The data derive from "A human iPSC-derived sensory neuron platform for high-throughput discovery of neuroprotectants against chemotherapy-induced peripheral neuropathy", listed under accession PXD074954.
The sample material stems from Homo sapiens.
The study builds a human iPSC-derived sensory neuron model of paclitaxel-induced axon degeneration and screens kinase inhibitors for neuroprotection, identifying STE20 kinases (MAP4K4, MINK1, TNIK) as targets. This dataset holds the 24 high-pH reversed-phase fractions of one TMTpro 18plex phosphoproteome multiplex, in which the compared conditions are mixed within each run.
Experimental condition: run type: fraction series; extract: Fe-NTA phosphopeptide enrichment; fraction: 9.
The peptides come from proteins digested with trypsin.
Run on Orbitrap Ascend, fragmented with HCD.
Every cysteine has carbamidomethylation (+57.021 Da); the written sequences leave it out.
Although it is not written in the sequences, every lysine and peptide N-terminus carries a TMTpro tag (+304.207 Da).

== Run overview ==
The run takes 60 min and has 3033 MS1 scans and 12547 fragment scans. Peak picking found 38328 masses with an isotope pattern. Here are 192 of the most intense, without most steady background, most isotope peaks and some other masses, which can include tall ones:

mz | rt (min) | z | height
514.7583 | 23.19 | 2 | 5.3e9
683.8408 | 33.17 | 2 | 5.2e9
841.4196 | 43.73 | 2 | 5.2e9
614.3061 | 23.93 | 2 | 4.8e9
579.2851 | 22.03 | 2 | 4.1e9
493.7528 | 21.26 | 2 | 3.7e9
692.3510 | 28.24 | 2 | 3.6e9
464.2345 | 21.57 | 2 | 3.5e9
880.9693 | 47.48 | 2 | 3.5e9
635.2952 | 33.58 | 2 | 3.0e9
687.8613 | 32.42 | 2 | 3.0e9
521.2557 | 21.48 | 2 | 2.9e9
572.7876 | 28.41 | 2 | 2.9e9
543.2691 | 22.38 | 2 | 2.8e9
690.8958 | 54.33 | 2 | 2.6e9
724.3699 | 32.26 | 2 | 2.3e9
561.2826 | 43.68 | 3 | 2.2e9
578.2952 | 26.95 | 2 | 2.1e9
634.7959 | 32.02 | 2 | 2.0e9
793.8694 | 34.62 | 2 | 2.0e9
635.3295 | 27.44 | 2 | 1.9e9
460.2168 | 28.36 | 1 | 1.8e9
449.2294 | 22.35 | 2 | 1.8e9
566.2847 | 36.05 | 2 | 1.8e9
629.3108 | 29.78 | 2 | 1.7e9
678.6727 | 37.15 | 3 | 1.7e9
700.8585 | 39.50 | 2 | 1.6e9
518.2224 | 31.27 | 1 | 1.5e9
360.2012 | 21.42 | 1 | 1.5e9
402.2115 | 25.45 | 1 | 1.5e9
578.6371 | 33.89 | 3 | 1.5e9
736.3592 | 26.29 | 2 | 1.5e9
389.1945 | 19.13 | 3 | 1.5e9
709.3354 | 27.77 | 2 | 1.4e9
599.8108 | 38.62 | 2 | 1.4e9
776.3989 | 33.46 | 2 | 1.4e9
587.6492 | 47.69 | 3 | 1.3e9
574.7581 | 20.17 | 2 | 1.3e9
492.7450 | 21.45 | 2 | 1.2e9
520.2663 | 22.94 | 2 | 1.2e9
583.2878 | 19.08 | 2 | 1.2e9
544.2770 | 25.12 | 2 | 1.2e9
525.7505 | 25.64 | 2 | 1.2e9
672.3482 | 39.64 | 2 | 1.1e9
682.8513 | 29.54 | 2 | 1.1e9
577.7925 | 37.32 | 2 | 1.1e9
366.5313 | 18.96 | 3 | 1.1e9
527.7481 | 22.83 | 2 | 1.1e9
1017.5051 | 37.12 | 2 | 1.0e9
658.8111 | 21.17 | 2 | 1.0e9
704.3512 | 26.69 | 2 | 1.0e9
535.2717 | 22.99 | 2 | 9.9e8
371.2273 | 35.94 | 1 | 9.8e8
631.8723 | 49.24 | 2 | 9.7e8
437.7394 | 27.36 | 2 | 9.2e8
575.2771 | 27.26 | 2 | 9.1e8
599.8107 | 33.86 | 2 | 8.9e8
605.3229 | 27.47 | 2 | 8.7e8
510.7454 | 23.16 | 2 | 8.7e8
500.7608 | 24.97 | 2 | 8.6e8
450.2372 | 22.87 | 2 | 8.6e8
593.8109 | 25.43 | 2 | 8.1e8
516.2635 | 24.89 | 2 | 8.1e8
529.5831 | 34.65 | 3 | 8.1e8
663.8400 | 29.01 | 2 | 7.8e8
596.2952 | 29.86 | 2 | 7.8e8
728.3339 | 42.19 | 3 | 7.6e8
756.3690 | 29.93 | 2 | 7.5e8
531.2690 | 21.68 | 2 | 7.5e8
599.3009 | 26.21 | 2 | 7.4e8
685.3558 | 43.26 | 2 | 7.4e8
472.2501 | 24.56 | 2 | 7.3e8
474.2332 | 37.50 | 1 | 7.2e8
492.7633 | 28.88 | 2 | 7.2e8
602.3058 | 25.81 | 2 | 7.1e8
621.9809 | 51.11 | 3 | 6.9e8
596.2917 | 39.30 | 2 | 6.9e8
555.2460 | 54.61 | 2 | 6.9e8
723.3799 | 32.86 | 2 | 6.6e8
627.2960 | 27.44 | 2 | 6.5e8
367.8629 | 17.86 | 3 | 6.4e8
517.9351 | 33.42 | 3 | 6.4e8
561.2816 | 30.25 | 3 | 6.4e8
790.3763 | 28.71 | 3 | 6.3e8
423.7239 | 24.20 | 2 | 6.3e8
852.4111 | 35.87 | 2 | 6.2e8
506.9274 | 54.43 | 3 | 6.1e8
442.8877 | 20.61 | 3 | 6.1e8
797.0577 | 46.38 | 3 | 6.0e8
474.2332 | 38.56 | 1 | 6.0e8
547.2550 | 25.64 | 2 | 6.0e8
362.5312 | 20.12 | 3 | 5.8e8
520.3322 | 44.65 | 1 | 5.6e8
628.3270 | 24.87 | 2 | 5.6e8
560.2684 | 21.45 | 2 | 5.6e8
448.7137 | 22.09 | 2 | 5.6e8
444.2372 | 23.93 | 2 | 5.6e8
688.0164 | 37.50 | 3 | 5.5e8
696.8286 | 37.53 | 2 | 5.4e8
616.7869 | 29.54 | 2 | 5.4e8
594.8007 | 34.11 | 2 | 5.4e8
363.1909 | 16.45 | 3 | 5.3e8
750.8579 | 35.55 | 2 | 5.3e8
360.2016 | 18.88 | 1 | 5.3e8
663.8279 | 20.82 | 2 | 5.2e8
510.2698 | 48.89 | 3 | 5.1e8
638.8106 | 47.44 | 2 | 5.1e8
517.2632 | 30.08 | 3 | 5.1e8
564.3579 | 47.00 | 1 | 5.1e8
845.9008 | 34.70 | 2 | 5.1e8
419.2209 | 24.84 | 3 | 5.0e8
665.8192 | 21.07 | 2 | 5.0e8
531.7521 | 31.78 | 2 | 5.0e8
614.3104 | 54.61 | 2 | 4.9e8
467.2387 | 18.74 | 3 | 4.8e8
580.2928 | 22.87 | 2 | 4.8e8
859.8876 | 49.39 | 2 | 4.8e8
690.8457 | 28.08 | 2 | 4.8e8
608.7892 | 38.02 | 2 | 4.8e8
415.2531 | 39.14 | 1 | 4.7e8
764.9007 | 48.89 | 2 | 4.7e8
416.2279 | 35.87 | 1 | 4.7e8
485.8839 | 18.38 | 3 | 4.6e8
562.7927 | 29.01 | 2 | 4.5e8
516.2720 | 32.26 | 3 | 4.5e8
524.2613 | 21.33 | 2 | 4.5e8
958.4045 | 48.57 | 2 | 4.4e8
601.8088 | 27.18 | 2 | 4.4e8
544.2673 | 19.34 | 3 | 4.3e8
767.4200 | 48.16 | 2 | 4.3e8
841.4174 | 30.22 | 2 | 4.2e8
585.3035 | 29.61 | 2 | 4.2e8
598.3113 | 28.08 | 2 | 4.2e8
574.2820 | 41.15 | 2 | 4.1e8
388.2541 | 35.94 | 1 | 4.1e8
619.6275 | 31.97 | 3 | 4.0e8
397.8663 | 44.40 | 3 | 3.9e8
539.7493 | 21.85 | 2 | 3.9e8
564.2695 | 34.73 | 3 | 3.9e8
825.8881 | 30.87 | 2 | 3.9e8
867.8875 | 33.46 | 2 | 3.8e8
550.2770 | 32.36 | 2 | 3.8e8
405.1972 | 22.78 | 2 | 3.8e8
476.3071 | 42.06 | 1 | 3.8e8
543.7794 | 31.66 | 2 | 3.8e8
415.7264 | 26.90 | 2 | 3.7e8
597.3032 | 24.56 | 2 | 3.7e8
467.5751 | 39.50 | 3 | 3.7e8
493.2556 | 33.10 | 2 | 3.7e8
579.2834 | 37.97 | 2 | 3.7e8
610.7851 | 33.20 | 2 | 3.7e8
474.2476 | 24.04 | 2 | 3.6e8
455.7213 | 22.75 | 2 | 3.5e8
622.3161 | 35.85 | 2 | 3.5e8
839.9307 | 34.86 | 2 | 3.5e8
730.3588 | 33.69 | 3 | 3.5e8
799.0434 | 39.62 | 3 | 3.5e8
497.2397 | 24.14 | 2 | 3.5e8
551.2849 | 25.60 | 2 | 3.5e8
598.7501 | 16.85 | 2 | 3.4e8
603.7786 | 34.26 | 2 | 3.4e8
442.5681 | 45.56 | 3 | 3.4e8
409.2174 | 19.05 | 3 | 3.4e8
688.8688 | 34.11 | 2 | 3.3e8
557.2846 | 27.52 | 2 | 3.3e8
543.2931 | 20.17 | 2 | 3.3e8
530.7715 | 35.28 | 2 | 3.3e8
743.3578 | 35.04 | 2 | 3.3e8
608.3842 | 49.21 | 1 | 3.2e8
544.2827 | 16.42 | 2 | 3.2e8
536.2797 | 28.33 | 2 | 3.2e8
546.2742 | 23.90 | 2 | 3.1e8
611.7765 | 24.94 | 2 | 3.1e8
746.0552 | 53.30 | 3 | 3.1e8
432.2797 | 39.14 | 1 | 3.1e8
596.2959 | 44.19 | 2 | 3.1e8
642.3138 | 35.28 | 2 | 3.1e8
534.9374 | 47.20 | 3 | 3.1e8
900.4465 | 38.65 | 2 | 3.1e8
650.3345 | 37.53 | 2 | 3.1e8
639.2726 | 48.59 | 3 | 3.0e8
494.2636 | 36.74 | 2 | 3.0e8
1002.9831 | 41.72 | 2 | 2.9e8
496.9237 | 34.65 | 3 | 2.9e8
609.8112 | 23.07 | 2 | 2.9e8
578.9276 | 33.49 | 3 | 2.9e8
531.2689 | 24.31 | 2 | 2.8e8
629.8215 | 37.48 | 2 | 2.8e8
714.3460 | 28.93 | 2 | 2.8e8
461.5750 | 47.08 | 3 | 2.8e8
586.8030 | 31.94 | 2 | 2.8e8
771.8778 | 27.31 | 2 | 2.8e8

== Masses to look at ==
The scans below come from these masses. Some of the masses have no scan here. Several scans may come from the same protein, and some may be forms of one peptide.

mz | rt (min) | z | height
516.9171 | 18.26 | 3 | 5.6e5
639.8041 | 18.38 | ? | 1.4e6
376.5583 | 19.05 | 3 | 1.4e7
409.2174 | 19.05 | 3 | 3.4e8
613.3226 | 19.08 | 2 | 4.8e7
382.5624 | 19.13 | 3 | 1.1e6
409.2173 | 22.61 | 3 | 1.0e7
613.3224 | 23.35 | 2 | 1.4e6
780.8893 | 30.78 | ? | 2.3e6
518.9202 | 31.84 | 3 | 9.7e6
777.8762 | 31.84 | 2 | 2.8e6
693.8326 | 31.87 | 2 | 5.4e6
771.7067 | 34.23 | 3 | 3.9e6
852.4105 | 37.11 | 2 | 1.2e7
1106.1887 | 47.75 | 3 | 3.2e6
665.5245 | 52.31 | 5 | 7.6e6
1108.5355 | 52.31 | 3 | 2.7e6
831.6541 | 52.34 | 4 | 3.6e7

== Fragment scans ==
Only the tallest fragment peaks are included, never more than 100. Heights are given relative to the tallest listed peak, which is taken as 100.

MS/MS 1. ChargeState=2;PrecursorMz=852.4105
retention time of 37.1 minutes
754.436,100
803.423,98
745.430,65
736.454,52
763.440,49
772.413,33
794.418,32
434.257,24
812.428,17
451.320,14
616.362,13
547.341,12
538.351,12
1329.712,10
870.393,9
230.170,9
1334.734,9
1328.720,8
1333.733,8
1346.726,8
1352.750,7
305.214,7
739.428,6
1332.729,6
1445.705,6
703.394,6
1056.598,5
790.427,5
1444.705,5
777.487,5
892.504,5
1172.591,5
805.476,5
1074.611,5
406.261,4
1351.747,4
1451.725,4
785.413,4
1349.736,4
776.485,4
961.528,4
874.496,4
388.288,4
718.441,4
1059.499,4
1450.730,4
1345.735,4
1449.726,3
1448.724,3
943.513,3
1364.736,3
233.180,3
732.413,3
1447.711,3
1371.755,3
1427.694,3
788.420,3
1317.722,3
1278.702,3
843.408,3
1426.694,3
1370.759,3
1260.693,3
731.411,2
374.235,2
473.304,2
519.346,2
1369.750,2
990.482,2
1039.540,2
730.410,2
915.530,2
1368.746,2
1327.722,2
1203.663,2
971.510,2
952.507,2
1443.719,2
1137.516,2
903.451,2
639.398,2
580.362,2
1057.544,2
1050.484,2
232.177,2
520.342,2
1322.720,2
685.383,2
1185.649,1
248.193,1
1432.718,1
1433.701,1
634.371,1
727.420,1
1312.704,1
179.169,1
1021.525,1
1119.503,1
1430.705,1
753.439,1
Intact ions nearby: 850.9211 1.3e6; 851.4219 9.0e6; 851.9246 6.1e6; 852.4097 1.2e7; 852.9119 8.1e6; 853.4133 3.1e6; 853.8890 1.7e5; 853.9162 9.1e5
Assignments: 451.320 is y1, 538.351 is y2, 639.398 is y3, 736.454 is y4, 903.451 is y5, 990.482 is y6, 434.257 is b1, 547.341 is b2, 520.342 is y2-H2O, 718.441 is y4-H2O, 805.476 is y5-H3PO4, 892.504 is y6-H3PO4, 1059.499 is y7-H3PO4, 1172.591 is y8-H3PO4, 616.362 is b3-H3PO4, 703.394 is b4-H3PO4, 870.393 is b5-H3PO4, 406.261 is a1, 519.346 is a2, 803.423 is p-H3PO4(2+), 843.408 is p-H2O(2+), 305.214 is whole tag
ID: EIS(+79.97)SS(+79.97)PTSK
Confidence: 95%
Competing matches: EISS(+79.97)S(+79.97)PTSK (5%)
These differ only in where the modification sits.
Protein: Serine/arginine repetitive matrix protein 2 (SRRM2, Q9UQ35)

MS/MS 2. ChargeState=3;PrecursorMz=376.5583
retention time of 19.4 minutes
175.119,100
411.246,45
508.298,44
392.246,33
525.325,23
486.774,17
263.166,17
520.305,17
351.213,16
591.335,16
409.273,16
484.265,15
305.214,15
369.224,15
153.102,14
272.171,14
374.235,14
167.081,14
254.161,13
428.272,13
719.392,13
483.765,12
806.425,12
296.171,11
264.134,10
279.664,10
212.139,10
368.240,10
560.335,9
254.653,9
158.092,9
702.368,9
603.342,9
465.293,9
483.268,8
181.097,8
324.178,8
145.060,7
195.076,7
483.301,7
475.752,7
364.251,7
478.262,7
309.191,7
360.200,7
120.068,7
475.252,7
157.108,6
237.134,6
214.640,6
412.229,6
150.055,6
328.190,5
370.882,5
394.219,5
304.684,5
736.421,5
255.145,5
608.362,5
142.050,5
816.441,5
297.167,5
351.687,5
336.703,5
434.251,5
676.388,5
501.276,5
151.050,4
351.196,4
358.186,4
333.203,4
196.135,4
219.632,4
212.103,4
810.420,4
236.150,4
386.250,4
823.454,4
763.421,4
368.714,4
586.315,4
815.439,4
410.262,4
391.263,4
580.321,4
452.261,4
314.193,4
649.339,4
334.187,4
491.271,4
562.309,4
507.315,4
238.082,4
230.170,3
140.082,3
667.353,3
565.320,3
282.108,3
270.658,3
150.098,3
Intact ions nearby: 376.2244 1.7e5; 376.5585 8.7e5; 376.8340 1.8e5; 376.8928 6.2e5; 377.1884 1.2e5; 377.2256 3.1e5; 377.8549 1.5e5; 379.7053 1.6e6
Assignments: 175.119 is y1, 428.272 is y3, 214.640 is y3(2+), 525.325 is y4, 263.166 is y4(2+), 608.362 is y5, 304.684 is y5(2+), 736.421 is y6, 368.714 is y6(2+), 392.246 is b1, 520.305 is b2, 603.342 is b3, 157.108 is y1-H2O, 158.092 is y1-NH3, 314.193 is y2-NH3, 410.262 is y3-H2O, 411.246 is y3-NH3, 507.315 is y4-H2O, 508.298 is y4-NH3, 254.653 is y4-NH3(2+), 591.335 is y5-NH3, 296.171 is y5-NH3(2+), 719.392 is y6-NH3, 360.200 is y6-NH3(2+), 586.315 is b3-NH3, 364.251 is a1, 370.882 is p-NH3(3+), 153.102 is internal T(-18.01)P-CO, 181.097 is internal T(-18.01)P, 212.103 is internal QT(-18.01), 254.161 is internal PR, 351.213 is internal PPR, 434.251 is internal T(-18.01)PPR, 305.214 is whole tag
ID: SQT(-18.01)PPRR
Confidence: 90%
Protein: Serine/arginine repetitive matrix protein 2 (SRRM2, Q9UQ35)

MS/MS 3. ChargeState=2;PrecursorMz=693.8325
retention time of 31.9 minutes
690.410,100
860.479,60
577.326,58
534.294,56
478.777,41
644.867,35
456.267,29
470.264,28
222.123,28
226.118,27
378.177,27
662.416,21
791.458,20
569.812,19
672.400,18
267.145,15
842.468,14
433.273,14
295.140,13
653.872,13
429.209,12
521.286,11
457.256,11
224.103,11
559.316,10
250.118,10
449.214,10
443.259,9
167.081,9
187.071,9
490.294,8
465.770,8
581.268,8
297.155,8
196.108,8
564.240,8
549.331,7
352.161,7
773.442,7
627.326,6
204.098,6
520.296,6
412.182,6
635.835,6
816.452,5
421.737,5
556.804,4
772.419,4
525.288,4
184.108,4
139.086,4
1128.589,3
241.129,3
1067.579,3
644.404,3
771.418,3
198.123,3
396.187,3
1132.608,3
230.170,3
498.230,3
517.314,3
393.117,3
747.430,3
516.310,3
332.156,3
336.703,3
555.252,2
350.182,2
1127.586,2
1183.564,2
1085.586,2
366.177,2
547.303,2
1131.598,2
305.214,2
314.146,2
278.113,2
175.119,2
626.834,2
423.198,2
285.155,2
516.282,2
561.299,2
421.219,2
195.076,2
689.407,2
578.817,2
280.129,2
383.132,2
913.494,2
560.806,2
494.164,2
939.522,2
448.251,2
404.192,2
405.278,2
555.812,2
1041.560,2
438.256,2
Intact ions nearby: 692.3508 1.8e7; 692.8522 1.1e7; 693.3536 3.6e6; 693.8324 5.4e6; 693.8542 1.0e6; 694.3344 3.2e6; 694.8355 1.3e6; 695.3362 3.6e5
Assignments: 204.098 is y2, 332.156 is y3, 429.209 is y4, 433.273 is b1, 490.294 is b2, 577.326 is b3, 690.410 is b4, 791.458 is b5, 1183.564 is b8, 187.071 is y2-NH3, 314.146 is y3-H2O, 412.182 is y4-NH3, 498.230 is y5-H3PO4, 559.316 is b3-H2O, 672.400 is b4-H2O, 773.442 is b5-H2O, 860.479 is b6-H3PO4, 1085.586 is b8-H3PO4, 405.278 is a1, 549.331 is a3, 662.416 is a4, 297.155 is internal PQA, 393.117 is internal S(+79.97)PQ, 494.164 is internal TS(+79.97)PQ, 305.214 is whole tag
ID: QGSITS(+79.97)PQAN
Confidence: 99%
Protein: Serine/arginine repetitive matrix protein 2 (SRRM2, Q9UQ35)

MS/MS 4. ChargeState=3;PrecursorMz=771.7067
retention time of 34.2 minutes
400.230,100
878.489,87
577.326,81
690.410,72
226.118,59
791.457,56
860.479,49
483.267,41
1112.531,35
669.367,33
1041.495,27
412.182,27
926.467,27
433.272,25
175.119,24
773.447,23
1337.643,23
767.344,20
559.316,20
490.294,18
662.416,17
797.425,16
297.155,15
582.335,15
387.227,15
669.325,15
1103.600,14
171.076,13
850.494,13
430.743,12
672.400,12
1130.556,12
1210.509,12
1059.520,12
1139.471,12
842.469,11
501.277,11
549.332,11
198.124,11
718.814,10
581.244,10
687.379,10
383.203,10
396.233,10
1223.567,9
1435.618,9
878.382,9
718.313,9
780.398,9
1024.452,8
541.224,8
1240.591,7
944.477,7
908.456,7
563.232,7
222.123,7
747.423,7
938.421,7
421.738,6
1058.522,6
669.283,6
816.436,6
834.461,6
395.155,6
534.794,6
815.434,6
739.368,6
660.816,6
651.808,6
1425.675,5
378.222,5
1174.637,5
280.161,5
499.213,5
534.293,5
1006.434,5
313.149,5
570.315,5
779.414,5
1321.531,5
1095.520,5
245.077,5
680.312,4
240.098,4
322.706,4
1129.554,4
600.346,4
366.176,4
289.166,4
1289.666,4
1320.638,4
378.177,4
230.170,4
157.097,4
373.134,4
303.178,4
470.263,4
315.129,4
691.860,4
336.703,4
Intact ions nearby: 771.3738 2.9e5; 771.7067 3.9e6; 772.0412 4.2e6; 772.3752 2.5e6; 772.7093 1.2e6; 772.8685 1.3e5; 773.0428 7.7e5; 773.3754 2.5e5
Against scan 3, this peptide measures about 926.45 Da heavier. Recurring here: that scan's b1, b2, b3, b4 and b5.
Assignments: 175.119 is y1, 303.178 is y2, 400.230 is y3, 501.277 is y4, 600.346 is y5, 767.344 is y6, 1024.452 is y8, 1139.471 is y9, 1210.509 is y10, 1435.618 is y12, 718.313 is y12(2+), 433.272 is b1, 490.294 is b2, 577.326 is b3, 690.410 is b4, 791.457 is b5, 878.489 is b6, 1103.600 is b8, 1174.637 is b9, 1289.666 is b10, 383.203 is y3-NH3, 483.267 is y4-H2O, 582.335 is y5-H2O, 669.367 is y6-H3PO4, 797.425 is y7-H3PO4, 878.382 is y7-NH3, 926.467 is y8-H3PO4, 1006.434 is y8-H2O, 1041.495 is y9-H3PO4, 1112.531 is y10-H3PO4, 1240.591 is y11-H3PO4, 1321.531 is y11-NH3, 1337.643 is y12-H3PO4, 669.325 is y12-H3PO4(2+), 559.316 is b3-H2O, 672.400 is b4-H2O, 773.447 is b5-H2O, 860.479 is b6-H2O, 549.332 is a3, 662.416 is a4, 850.494 is a6, 198.124 is internal PQ-CO, 226.118 is internal PQ, 245.077 is internal N(+0.98)E, 297.155 is internal PQA, 313.149 is internal SPQ, 315.129 is internal QAN(+0.98), 373.134 is internal N(+0.98)EQ, 412.182 is internal PQAN(+0.98), 541.224 is internal PQAN(+0.98)E, 669.283 is internal PQAN(+0.98)EQ, 718.814 is y12(2+) 13C
ID: QGSITSPQAN(+0.98)EQS(+79.97)VTPQR
Confidence: 90%
Protein: Serine/arginine repetitive matrix protein 2 (SRRM2, Q9UQ35)

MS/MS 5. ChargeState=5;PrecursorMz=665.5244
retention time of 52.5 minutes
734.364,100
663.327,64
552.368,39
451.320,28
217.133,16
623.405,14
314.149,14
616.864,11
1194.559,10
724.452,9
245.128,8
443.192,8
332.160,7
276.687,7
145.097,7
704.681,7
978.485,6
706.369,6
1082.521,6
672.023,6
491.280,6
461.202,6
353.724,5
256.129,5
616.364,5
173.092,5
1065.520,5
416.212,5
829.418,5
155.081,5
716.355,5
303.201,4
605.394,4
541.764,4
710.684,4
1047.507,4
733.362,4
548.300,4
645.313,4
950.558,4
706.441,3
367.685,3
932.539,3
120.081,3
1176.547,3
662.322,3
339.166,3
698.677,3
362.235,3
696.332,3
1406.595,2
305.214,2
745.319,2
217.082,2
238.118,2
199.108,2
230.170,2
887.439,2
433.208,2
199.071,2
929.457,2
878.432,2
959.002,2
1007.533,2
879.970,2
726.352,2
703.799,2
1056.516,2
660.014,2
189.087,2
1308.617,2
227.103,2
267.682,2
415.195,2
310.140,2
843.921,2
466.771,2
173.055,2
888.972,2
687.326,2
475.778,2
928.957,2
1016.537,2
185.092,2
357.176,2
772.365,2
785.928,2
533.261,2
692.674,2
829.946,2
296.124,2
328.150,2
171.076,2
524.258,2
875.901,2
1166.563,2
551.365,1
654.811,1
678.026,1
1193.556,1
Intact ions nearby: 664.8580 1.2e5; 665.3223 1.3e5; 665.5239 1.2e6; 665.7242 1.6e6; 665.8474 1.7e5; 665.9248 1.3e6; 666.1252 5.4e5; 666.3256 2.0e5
Assignments: 451.320 is y1, 552.368 is y2, 276.687 is y2(2+), 623.405 is y3, 724.452 is y4, 475.778 is y6(2+), 843.921 is y12(2+), 887.439 is y13(2+), 710.684 is y17(3+), 362.235 is b1, 491.280 is b2, 548.300 is b3, 663.327 is b4, 734.364 is b5, 978.485 is b7, 1065.520 is b8, 1194.559 is b9, 267.682 is y2-H2O(2+), 605.394 is y3-H2O, 303.201 is y3-H2O(2+), 706.441 is y4-H2O, 353.724 is y4-H2O(2+), 932.539 is y6-H2O, 466.771 is y6-H2O(2+), 878.432 is y13-H2O(2+), 888.972 is y14-H3PO4(2+), 928.957 is y14-H2O(2+), 929.457 is y14-NH3(2+), 1016.537 is y17-H3PO4(2+), 1056.516 is y17-H2O(2+), 645.313 is b4-H2O, 716.355 is b5-H2O, 1047.507 is b8-H2O, 1176.547 is b9-H2O, 706.369 is a5, 1166.563 is a9, 145.097 is internal TA-CO, 155.081 is internal PG, 171.076 is internal TS-H2O, 173.055 is internal GD, 173.092 is internal TA, 185.092 is internal PS, 189.087 is internal TS, 199.071 is internal SE-H2O, 199.108 is internal EP-CO, 217.082 is internal SE, 217.133 is internal PF-CO, 227.103 is internal EP, 238.118 is internal PGT-H2O, 245.128 is internal PF, 256.129 is internal PGT, 310.140 is internal PET-H2O, 314.149 is internal PFS-H2O, 328.150 is internal PET, 332.160 is internal PFS, 357.176 is internal PGTT, 461.202 is internal PFSE, 120.081 is imm(F), 305.214 is whole tag
ID: GEGDAPFSEPGTTSTQRPSS(+79.97)PETATK
Confidence: 75%
Competing matches: GEGDAPFSEPGTTSTQRPS(+79.97)SPETATK (15%); GEGDAPFSEPGTTST(+79.97)QRPSSPETATK (5%)
These differ only in where the modification sits.
Protein: Serine/arginine repetitive matrix protein 2 (SRRM2, Q9UQ35)

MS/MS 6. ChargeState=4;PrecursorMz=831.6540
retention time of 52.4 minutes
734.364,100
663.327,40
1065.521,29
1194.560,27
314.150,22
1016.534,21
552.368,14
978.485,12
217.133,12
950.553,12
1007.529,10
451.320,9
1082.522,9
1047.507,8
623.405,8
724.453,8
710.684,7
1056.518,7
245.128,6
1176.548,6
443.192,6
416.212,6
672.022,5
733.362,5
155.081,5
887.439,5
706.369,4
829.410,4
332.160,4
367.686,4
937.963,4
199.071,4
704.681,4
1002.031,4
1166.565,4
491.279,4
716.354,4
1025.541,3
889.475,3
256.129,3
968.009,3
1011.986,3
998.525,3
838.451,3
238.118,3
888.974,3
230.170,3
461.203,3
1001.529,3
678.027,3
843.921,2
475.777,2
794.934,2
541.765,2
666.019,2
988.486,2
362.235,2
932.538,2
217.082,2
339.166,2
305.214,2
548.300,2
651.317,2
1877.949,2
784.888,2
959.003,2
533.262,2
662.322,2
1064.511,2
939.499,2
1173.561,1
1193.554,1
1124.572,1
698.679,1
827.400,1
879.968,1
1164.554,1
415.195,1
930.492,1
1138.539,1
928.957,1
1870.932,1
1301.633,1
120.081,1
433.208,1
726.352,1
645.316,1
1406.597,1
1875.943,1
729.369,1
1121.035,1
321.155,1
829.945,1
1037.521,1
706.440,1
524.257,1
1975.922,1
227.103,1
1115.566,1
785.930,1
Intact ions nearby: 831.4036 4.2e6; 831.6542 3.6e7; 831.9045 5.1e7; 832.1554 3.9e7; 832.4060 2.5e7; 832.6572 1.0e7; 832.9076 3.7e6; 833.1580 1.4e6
Assignments: 451.320 is y1, 552.368 is y2, 623.405 is y3, 724.453 is y4, 950.553 is y6, 475.777 is y6(2+), 1301.633 is y9, 651.317 is y9(2+), 729.369 is y10(2+), 843.921 is y12(2+), 887.439 is y13(2+), 937.963 is y14(2+), 988.486 is y15(2+), 710.684 is y17(3+), 1173.561 is y19(2+), 362.235 is b1, 491.279 is b2, 548.300 is b3, 663.327 is b4, 734.364 is b5, 978.485 is b7, 1065.521 is b8, 1194.560 is b9, 1011.986 is b17(2+), 706.440 is y4-H2O, 932.538 is y6-H2O, 784.888 is y11-NH3(2+), 794.934 is y12-H3PO4(2+), 838.451 is y13-H3PO4(2+), 888.974 is y14-H3PO4(2+), 928.957 is y14-H2O(2+), 939.499 is y15-H3PO4(2+), 968.009 is y16-H3PO4(2+), 1016.534 is y17-H3PO4(2+), 1056.518 is y17-H2O(2+), 1121.035 is y18-H2O(2+), 1124.572 is y19-H3PO4(2+), 1164.554 is y19-H2O(2+), 645.316 is b4-H2O, 716.354 is b5-H2O, 1047.507 is b8-H2O, 1176.548 is b9-H2O, 1138.539 is b20-H3PO4(2+), 706.369 is a5, 1037.521 is a8, 1166.565 is a9, 827.400 is p-NH3(4+), 155.081 is internal PG, 199.071 is internal SE-H2O, 217.082 is internal SE, 217.133 is internal PF-CO, 227.103 is internal EP, 238.118 is internal PGT-H2O, 245.128 is internal PF, 256.129 is internal PGT, 314.150 is internal PFS-H2O, 332.160 is internal PFS, 461.203 is internal PFSE, 120.081 is imm(F), 305.214 is whole tag, 889.475 is y14-H3PO4(2+) 13C
ID: GEGDAPFSEPGTTSTQRPSS(+79.97)PETATK
Confidence: 85%
Competing matches: GEGDAPFSEPGTTSTQRPS(+79.97)SPETATK (15%)
These differ only in where the modification sits.
Protein: Serine/arginine repetitive matrix protein 2 (SRRM2, Q9UQ35)

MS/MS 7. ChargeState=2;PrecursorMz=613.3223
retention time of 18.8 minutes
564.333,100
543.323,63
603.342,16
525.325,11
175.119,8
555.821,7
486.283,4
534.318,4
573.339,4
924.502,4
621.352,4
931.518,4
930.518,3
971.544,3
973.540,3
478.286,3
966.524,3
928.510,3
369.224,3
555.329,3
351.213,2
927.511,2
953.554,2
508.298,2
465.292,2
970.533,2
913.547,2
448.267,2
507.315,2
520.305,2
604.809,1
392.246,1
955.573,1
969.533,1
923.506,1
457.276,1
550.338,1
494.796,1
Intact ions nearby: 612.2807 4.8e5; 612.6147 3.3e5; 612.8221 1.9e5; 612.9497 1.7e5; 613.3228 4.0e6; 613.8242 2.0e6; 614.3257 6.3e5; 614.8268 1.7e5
Compared with scan 2, this peptide measures about 97.98 Da heavier. Recurring here: that scan's b1, b2, y1 and y4.
Assignments: 175.119 is y1, 525.325 is y4, 392.246 is b1, 520.305 is b2, 507.315 is y4-H2O, 508.298 is y4-NH3, 603.342 is b3-H3PO4, 953.554 is b6-H3PO4, 564.333 is p-H3PO4(2+), 604.809 is p-NH3(2+), 351.213 is internal PPR
ID: SQT(+79.97)PPRR
Confidence: 98%
Protein: Serine/arginine repetitive matrix protein 2 (SRRM2, Q9UQ35)

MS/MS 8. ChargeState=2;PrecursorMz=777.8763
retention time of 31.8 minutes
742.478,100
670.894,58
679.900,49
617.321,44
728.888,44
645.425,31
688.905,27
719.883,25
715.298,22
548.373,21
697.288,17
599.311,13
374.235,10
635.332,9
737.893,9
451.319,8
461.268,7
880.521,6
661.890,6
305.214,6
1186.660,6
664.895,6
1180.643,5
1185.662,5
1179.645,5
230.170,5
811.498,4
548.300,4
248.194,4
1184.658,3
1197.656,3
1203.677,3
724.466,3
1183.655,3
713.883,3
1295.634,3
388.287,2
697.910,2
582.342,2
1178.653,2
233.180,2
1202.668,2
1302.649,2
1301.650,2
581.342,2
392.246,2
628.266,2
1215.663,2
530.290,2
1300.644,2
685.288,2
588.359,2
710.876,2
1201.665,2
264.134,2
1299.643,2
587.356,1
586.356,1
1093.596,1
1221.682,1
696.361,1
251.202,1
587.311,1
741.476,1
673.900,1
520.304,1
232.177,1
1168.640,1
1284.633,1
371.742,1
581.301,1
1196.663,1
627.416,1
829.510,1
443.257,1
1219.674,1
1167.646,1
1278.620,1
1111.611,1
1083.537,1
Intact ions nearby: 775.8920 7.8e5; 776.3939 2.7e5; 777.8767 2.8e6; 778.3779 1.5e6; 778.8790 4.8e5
Assignments: 451.319 is y1, 548.373 is y2, 645.425 is y3, 742.478 is y4, 371.742 is y4(2+), 1083.537 is y7, 627.416 is y3-H2O, 724.466 is y4-H2O, 811.498 is y5-H3PO4, 461.268 is b2-H3PO4, 548.300 is b3-H3PO4, 628.266 is b3-H2O, 715.298 is b4-H3PO4, 728.888 is p-H3PO4(2+), 305.214 is whole tag
ID: S(+79.97)SSS(+79.97)PPPK
Confidence: 45%
Competing matches: SS(+79.97)SS(+79.97)PPPK (30%); SSS(+79.97)S(+79.97)PPPK (10%); S(+79.97)SS(+79.97)SPPPK (5%)
These differ only in where the modification sits.
Protein: Serine/arginine repetitive matrix protein 2 (SRRM2, Q9UQ35)

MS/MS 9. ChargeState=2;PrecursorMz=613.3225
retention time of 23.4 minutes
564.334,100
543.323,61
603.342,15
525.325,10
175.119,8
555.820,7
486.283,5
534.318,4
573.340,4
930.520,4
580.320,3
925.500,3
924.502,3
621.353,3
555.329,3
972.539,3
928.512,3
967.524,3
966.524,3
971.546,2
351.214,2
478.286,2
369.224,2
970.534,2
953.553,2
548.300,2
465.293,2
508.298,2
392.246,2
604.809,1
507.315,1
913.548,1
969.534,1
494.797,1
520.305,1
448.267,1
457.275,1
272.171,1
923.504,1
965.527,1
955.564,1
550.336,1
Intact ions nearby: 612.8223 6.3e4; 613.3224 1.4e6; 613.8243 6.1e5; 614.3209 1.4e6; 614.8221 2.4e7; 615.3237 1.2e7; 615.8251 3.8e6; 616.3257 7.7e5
Same precursor as scan 7, but 5 min later. The peaks in common include that scan's b1, b2, y1 and y4.
Assignments: 175.119 is y1, 525.325 is y4, 392.246 is b1, 520.305 is b2, 507.315 is y4-H2O, 508.298 is y4-NH3, 603.342 is b3-H3PO4, 953.553 is b6-H3PO4, 564.334 is p-H3PO4(2+), 604.809 is p-NH3(2+), 351.214 is internal PPR
ID: SQT(+79.97)PPRR
Confidence: 95%
Protein: Serine/arginine repetitive matrix protein 2 (SRRM2, Q9UQ35)

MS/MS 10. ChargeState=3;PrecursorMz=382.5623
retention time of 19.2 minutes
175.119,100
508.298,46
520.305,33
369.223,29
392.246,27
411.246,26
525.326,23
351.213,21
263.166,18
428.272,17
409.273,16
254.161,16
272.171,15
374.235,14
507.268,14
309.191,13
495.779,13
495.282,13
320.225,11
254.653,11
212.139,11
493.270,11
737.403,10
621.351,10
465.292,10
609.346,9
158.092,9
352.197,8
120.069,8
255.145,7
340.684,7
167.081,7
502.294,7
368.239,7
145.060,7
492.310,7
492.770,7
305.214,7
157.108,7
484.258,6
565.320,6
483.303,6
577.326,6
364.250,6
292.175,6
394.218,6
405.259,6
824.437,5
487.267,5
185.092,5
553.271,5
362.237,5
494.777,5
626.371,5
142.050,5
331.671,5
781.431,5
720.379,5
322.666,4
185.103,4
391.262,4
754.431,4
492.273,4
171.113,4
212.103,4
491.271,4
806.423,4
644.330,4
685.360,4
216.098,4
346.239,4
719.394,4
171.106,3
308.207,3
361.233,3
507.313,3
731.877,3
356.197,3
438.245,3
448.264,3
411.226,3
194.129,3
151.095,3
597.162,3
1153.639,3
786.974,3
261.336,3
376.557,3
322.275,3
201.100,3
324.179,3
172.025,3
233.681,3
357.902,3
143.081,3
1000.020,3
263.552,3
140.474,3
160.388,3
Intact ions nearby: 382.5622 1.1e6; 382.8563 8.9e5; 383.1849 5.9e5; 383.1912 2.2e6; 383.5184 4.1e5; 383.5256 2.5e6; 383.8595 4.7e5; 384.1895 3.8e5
Against scan 2, this peptide measures about 18.01 Da heavier. The peaks in common include that scan's b1, b2, y1, y3, y4 and y4(2+). Moved by the same mass: scan 2's b3 to 621.351, y5 to 626.371, y6 to 754.431.
Assignments: 175.119 is y1, 428.272 is y3, 525.326 is y4, 263.166 is y4(2+), 626.371 is y5, 754.431 is y6, 392.246 is b1, 520.305 is b2, 621.351 is b3, 157.108 is y1-H2O, 158.092 is y1-NH3, 411.246 is y3-NH3, 507.313 is y4-H2O, 508.298 is y4-NH3, 254.653 is y4-NH3(2+), 609.346 is y5-NH3, 737.403 is y6-NH3, 502.294 is b2-H2O, 364.250 is a1, 492.310 is a2, 376.557 is p-H2O(3+), 254.161 is internal PR, 351.213 is internal PPR, 305.214 is whole tag
ID: SQTPPRR
Confidence: 98%
Protein: Serine/arginine repetitive matrix protein 2 (SRRM2, Q9UQ35)

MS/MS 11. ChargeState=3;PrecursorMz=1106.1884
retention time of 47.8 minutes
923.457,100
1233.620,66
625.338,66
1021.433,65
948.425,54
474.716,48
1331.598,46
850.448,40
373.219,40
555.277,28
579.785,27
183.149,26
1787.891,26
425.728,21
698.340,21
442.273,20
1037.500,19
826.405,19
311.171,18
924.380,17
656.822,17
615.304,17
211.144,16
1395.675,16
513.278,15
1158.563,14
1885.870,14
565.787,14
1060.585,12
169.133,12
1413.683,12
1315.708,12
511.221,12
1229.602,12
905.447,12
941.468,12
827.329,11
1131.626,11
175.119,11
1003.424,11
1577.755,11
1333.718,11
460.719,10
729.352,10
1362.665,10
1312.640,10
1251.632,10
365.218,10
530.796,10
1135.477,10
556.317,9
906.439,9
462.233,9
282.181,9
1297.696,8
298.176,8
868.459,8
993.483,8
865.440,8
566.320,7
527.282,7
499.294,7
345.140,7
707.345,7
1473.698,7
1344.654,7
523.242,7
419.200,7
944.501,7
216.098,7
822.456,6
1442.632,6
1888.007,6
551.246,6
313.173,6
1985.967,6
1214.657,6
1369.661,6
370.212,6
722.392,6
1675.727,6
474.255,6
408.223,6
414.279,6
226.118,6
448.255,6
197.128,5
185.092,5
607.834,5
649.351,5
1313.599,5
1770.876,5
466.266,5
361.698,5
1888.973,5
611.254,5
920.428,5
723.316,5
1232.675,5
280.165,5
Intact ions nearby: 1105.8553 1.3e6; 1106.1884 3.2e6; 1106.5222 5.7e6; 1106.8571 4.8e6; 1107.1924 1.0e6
Assignments: 175.119 is y1, 373.219 is y3, 611.254 is y5, 827.329 is y7, 924.380 is y8, 1021.433 is y9, 511.221 is y9(2+), 1135.477 is y10, 1331.598 is y12, 1675.727 is y15, 1885.870 is y17, 442.273 is b1, 499.294 is b2, 556.317 is b3, 723.316 is b4, 948.425 is b6, 474.716 is b6(2+), 523.242 is b7(2+), 1158.563 is b8, 579.785 is b8(2+), 1229.602 is b9, 615.304 is b9(2+), 1985.967 is b16, 993.483 is b16(2+), 513.278 is y5-H3PO4, 729.352 is y7-H3PO4, 826.405 is y8-H3PO4, 923.457 is y9-H3PO4, 1003.424 is y9-H2O, 462.233 is y9-H3PO4(2+), 1037.500 is y10-H3PO4, 1233.620 is y12-H3PO4, 1362.665 is y13-H3PO4, 1442.632 is y13-H2O, 1577.755 is y15-H3PO4, 1787.891 is y17-H3PO4, 625.338 is b4-H3PO4, 313.173 is b4-H3PO4(2+), 722.392 is b5-H3PO4, 361.698 is b5-H3PO4(2+), 850.448 is b6-H3PO4, 425.728 is b6-H3PO4(2+), 474.255 is b7-H3PO4(2+), 1060.585 is b8-H3PO4, 530.796 is b8-H3PO4(2+), 1131.626 is b9-H3PO4, 566.320 is b9-H3PO4(2+), 1232.675 is b10-H3PO4, 1312.640 is b10-H2O, 656.822 is b10-H2O(2+), 1333.718 is b11-H3PO4, 1413.683 is b11-H2O, 707.345 is b11-H2O(2+), 944.501 is b16-H3PO4(2+), 1344.654 is b23-H2O(2+), 414.279 is a1, 920.428 is a6, 169.133 is internal PV-CO, 183.149 is internal PL-CO, 185.092 is internal PS, 197.128 is internal PV, 211.144 is internal PL, 216.098 is internal SQ, 226.118 is internal PQ, 280.165 is internal PLS-H2O, 282.181 is internal PLA, 298.176 is internal PLS, 311.171 is internal PVN, 345.140 is internal SQE, 408.223 is internal PVNP, 555.277 is internal PLSQE
ID: HGGS(+79.97)PQPLATTPLSQEPVNPPSEAS(+79.97)PTR
Confidence: 99%
Protein: Serine/arginine repetitive matrix protein 2 (SRRM2, Q9UQ35)

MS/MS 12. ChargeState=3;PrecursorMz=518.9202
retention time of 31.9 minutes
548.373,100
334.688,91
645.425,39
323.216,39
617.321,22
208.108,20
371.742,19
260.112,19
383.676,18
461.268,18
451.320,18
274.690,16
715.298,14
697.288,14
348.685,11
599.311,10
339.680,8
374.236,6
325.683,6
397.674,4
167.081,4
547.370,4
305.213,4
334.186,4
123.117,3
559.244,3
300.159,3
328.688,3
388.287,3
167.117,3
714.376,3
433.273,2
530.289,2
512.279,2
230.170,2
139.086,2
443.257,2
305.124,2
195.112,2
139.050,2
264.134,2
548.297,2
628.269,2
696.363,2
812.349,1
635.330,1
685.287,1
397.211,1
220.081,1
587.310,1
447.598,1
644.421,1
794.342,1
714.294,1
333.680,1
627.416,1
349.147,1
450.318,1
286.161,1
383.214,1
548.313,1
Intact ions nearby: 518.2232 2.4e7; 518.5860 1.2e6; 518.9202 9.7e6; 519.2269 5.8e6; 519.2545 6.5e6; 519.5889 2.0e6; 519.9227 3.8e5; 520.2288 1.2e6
Assignments: 451.320 is y1, 548.373 is y2, 274.690 is y2(2+), 645.425 is y3, 323.216 is y3(2+), 371.742 is y4(2+), 559.244 is b2, 627.416 is y3-H2O, 461.268 is b2-H3PO4, 548.297 is b3-H3PO4, 628.269 is b3-H2O, 715.298 is b4-H3PO4, 812.349 is b5-H3PO4, 167.117 is internal PP-CO, 195.112 is internal PP, 305.213 is whole tag
ID: S(+79.97)SSS(+79.97)PPPK
Confidence: 85%
Competing matches: SS(+79.97)SS(+79.97)PPPK (10%)
These differ only in where the modification sits.
Protein: Serine/arginine repetitive matrix protein 2 (SRRM2, Q9UQ35)

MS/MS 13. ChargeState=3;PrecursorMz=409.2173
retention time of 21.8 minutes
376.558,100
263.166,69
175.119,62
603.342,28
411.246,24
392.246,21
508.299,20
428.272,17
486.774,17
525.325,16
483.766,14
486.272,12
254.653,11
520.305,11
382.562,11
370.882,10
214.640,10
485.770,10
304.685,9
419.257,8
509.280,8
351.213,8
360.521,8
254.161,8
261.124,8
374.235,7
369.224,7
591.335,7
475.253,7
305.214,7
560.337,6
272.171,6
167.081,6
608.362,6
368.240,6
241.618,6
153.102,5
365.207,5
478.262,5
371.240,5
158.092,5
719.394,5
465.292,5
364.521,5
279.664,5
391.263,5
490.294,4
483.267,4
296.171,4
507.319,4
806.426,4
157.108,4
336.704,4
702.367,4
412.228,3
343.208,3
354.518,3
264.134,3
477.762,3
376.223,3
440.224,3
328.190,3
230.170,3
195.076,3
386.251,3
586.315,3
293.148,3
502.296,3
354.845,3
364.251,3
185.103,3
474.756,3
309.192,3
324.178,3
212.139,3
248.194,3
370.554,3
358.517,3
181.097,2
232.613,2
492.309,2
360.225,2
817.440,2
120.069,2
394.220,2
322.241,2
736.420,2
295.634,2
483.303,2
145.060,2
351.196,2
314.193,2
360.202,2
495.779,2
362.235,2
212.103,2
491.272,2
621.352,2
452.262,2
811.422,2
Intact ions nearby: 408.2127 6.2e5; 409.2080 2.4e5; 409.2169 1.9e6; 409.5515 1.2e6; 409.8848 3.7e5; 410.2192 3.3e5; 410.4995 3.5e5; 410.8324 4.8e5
The same neutral mass as scan 7, at another charge, but 3 min later. The peaks in common include scan 7's b1, b2, y1 and y4.
Assignments: 175.119 is y1, 428.272 is y3, 214.640 is y3(2+), 525.325 is y4, 263.166 is y4(2+), 392.246 is b1, 520.305 is b2, 157.108 is y1-H2O, 158.092 is y1-NH3, 314.193 is y2-NH3, 411.246 is y3-NH3, 508.299 is y4-NH3, 254.653 is y4-NH3(2+), 608.362 is y5-H3PO4, 304.685 is y5-H3PO4(2+), 736.420 is y6-H3PO4, 502.296 is b2-H2O, 603.342 is b3-H3PO4, 364.251 is a1, 492.309 is a2, 376.558 is p-H3PO4(3+), 254.161 is internal PR, 351.213 is internal PPR, 305.214 is whole tag
ID: SQT(+79.97)PPRR
Confidence: 99%
Protein: Serine/arginine repetitive matrix protein 2 (SRRM2, Q9UQ35)

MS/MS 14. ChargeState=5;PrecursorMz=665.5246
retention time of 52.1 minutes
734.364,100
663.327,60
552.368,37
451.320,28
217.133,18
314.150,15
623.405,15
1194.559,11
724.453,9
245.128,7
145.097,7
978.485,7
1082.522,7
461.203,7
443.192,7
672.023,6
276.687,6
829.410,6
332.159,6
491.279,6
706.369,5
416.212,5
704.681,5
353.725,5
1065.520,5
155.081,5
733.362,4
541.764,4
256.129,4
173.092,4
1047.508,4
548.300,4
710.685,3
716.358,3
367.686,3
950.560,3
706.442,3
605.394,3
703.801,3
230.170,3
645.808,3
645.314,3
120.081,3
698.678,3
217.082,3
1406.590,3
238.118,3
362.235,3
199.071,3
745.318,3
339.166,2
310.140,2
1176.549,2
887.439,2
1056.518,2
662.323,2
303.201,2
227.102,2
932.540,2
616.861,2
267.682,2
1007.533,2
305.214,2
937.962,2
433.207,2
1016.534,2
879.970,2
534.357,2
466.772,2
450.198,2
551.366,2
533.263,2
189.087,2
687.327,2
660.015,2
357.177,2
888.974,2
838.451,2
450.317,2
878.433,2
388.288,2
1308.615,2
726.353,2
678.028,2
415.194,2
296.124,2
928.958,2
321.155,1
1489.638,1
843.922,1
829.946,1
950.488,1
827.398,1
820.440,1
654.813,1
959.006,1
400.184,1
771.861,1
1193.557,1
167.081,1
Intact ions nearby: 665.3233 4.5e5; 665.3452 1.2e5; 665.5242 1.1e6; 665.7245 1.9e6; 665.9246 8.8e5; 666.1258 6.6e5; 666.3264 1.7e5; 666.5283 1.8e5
The same neutral mass as scan 6, at another charge and at about the same time. Recurring here: that scan's y1, y2, y3, y4, y12(2+), y13(2+), y14(2+) and y17(3+).
Assignments: 451.320 is y1, 552.368 is y2, 276.687 is y2(2+), 623.405 is y3, 724.453 is y4, 843.922 is y12(2+), 887.439 is y13(2+), 937.962 is y14(2+), 710.685 is y17(3+), 362.235 is b1, 491.279 is b2, 548.300 is b3, 663.327 is b4, 734.364 is b5, 978.485 is b7, 1065.520 is b8, 1194.559 is b9, 534.357 is y2-H2O, 267.682 is y2-H2O(2+), 605.394 is y3-H2O, 303.201 is y3-H2O(2+), 706.442 is y4-H2O, 353.725 is y4-H2O(2+), 932.540 is y6-H2O, 466.772 is y6-H2O(2+), 838.451 is y13-H3PO4(2+), 878.433 is y13-H2O(2+), 888.974 is y14-H3PO4(2+), 928.958 is y14-H2O(2+), 1016.534 is y17-H3PO4(2+), 1056.518 is y17-H2O(2+), 645.314 is b4-H2O, 716.358 is b5-H2O, 1047.508 is b8-H2O, 1176.549 is b9-H2O, 706.369 is a5, 950.488 is a7, 145.097 is internal TA-CO, 155.081 is internal PG, 173.092 is internal TA, 189.087 is internal TS, 199.071 is internal SE-H2O, 217.082 is internal SE, 217.133 is internal PF-CO, 227.102 is internal EP, 238.118 is internal PGT-H2O, 245.128 is internal PF, 256.129 is internal PGT, 314.150 is internal PFS-H2O, 332.159 is internal PFS, 357.177 is internal PGTT, 461.203 is internal PFSE, 120.081 is imm(F), 305.214 is whole tag
ID: GEGDAPFSEPGTTSTQRPSS(+79.97)PETATK
Confidence: 70%
Competing matches: GEGDAPFSEPGTTSTQRPS(+79.97)SPETATK (15%); GEGDAPFSEPGTTST(+79.97)QRPSSPETATK (5%)
These differ only in where the modification sits.
Protein: Serine/arginine repetitive matrix protein 2 (SRRM2, Q9UQ35)

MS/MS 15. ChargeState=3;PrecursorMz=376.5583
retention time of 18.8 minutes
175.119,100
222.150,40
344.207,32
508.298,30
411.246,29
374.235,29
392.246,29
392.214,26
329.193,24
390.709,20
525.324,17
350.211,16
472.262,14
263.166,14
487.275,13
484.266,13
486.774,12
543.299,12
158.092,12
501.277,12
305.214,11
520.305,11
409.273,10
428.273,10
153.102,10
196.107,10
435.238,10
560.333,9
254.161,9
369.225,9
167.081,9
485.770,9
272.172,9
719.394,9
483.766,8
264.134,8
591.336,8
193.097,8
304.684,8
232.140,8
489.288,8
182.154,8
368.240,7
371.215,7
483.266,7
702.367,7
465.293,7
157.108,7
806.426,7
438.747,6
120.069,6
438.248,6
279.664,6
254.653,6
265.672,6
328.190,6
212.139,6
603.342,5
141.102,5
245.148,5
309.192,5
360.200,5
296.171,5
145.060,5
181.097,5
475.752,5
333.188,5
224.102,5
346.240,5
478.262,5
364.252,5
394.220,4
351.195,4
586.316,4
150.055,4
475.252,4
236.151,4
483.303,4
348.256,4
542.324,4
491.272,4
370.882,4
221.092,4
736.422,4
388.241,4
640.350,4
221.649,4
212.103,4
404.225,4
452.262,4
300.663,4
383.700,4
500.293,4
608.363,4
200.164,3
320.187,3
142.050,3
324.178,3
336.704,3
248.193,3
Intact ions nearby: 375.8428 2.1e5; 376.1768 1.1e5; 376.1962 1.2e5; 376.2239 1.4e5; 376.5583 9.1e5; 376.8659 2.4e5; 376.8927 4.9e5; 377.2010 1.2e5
Same precursor as scan 2. The peaks in common include that scan's b3, y1, y3, y4, y4(2+), y5, y5(2+) and y6.
Assignments: 175.119 is y1, 428.273 is y3, 525.324 is y4, 263.166 is y4(2+), 608.363 is y5, 304.684 is y5(2+), 736.422 is y6, 392.246 is b1, 520.305 is b2, 603.342 is b3, 157.108 is y1-H2O, 158.092 is y1-NH3, 411.246 is y3-NH3, 508.298 is y4-NH3, 254.653 is y4-NH3(2+), 591.336 is y5-NH3, 296.171 is y5-NH3(2+), 719.394 is y6-NH3, 360.200 is y6-NH3(2+), 586.316 is b3-NH3, 364.252 is a1, 370.882 is p-NH3(3+), 305.214 is whole tag
ID: SQT(-18.01)PPRR
Confidence: 90%
Protein: Serine/arginine repetitive matrix protein 2 (SRRM2, Q9UQ35)

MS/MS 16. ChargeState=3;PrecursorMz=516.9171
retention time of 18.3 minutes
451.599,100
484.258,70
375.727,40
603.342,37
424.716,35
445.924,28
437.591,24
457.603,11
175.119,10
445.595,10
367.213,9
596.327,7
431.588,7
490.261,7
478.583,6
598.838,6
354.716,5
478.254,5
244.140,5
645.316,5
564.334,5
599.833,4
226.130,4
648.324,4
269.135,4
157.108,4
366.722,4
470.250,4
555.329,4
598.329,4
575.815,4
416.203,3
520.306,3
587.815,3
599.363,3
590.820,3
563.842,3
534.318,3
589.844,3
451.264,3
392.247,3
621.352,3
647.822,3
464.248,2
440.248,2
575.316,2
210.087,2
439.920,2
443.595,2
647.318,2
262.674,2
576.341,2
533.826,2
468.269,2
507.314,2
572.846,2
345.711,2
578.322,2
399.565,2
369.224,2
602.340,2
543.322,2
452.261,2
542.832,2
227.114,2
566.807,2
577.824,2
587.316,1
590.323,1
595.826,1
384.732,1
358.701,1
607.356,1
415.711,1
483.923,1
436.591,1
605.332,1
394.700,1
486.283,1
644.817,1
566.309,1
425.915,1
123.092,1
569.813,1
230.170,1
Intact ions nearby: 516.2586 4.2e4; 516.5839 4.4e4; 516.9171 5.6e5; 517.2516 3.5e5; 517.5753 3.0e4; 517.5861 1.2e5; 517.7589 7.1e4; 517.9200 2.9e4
Compared with scan 9, this peptide measures about 323.10 Da heavier. Shared peaks include scan 9's b1, b2 and y1.
Assignments: 175.119 is y1, 424.716 is y6(2+), 392.247 is b1, 520.306 is b2, 157.108 is y1-H2O, 244.140 is y2-H3PO4, 375.727 is y6-H3PO4(2+), 415.711 is y6-H2O(2+), 416.203 is y6-NH3(2+), 603.342 is b3-H3PO4, 555.329 is b7-H3PO4(2+), 484.258 is p-H3PO4(3+), 507.314 is internal PPRR
ID: SQT(+79.97)PPRRS(+79.97)R
Confidence: 98%
Protein: Serine/arginine repetitive matrix protein 2 (SRRM2, Q9UQ35)

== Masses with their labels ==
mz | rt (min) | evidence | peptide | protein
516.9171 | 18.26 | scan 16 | SQT(+79.97)PPRRS(+79.97)R | SRRM2
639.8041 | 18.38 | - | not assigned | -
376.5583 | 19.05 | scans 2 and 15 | SQT(-18.01)PPRR | SRRM2
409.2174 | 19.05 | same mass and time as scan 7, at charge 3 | SQT(+79.97)PPRR | SRRM2
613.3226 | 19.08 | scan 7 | SQT(+79.97)PPRR | SRRM2
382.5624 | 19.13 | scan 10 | SQTPPRR | SRRM2
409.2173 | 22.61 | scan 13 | SQT(+79.97)PPRR | SRRM2
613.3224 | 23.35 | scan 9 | SQT(+79.97)PPRR | SRRM2
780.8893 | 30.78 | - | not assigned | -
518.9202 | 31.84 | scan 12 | S(+79.97)SSS(+79.97)PPPK (site uncertain) | SRRM2
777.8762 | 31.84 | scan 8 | S(+79.97)SSS(+79.97)PPPK (site uncertain) | SRRM2
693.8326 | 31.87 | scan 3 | QGSITS(+79.97)PQAN | SRRM2
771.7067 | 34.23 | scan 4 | QGSITSPQAN(+0.98)EQS(+79.97)VTPQR | SRRM2
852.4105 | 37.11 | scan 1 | EIS(+79.97)SS(+79.97)PTSK (site uncertain) | SRRM2
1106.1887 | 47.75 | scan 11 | HGGS(+79.97)PQPLATTPLSQEPVNPPSEAS(+79.97)PTR | SRRM2
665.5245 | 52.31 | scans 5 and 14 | GEGDAPFSEPGTTSTQRPSS(+79.97)PETATK (site uncertain) | SRRM2
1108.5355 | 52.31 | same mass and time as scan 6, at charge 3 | GEGDAPFSEPGTTSTQRPSS(+79.97)PETATK (site uncertain) | SRRM2
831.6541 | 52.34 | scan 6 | GEGDAPFSEPGTTSTQRPSS(+79.97)PETATK (site uncertain) | SRRM2

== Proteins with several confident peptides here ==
- Scans 1, 2, 3, 4, 5, 6, 7, 8, 9, 10, 11, 12, 13, 14, 15 and 16: 8 peptides of Serine/arginine repetitive matrix protein 2 (SRRM2, Q9UQ35). These scans cover residues 304-329, 374-401, 452-460, 790-798, 817-824 and 852-869 of its 2752 residues.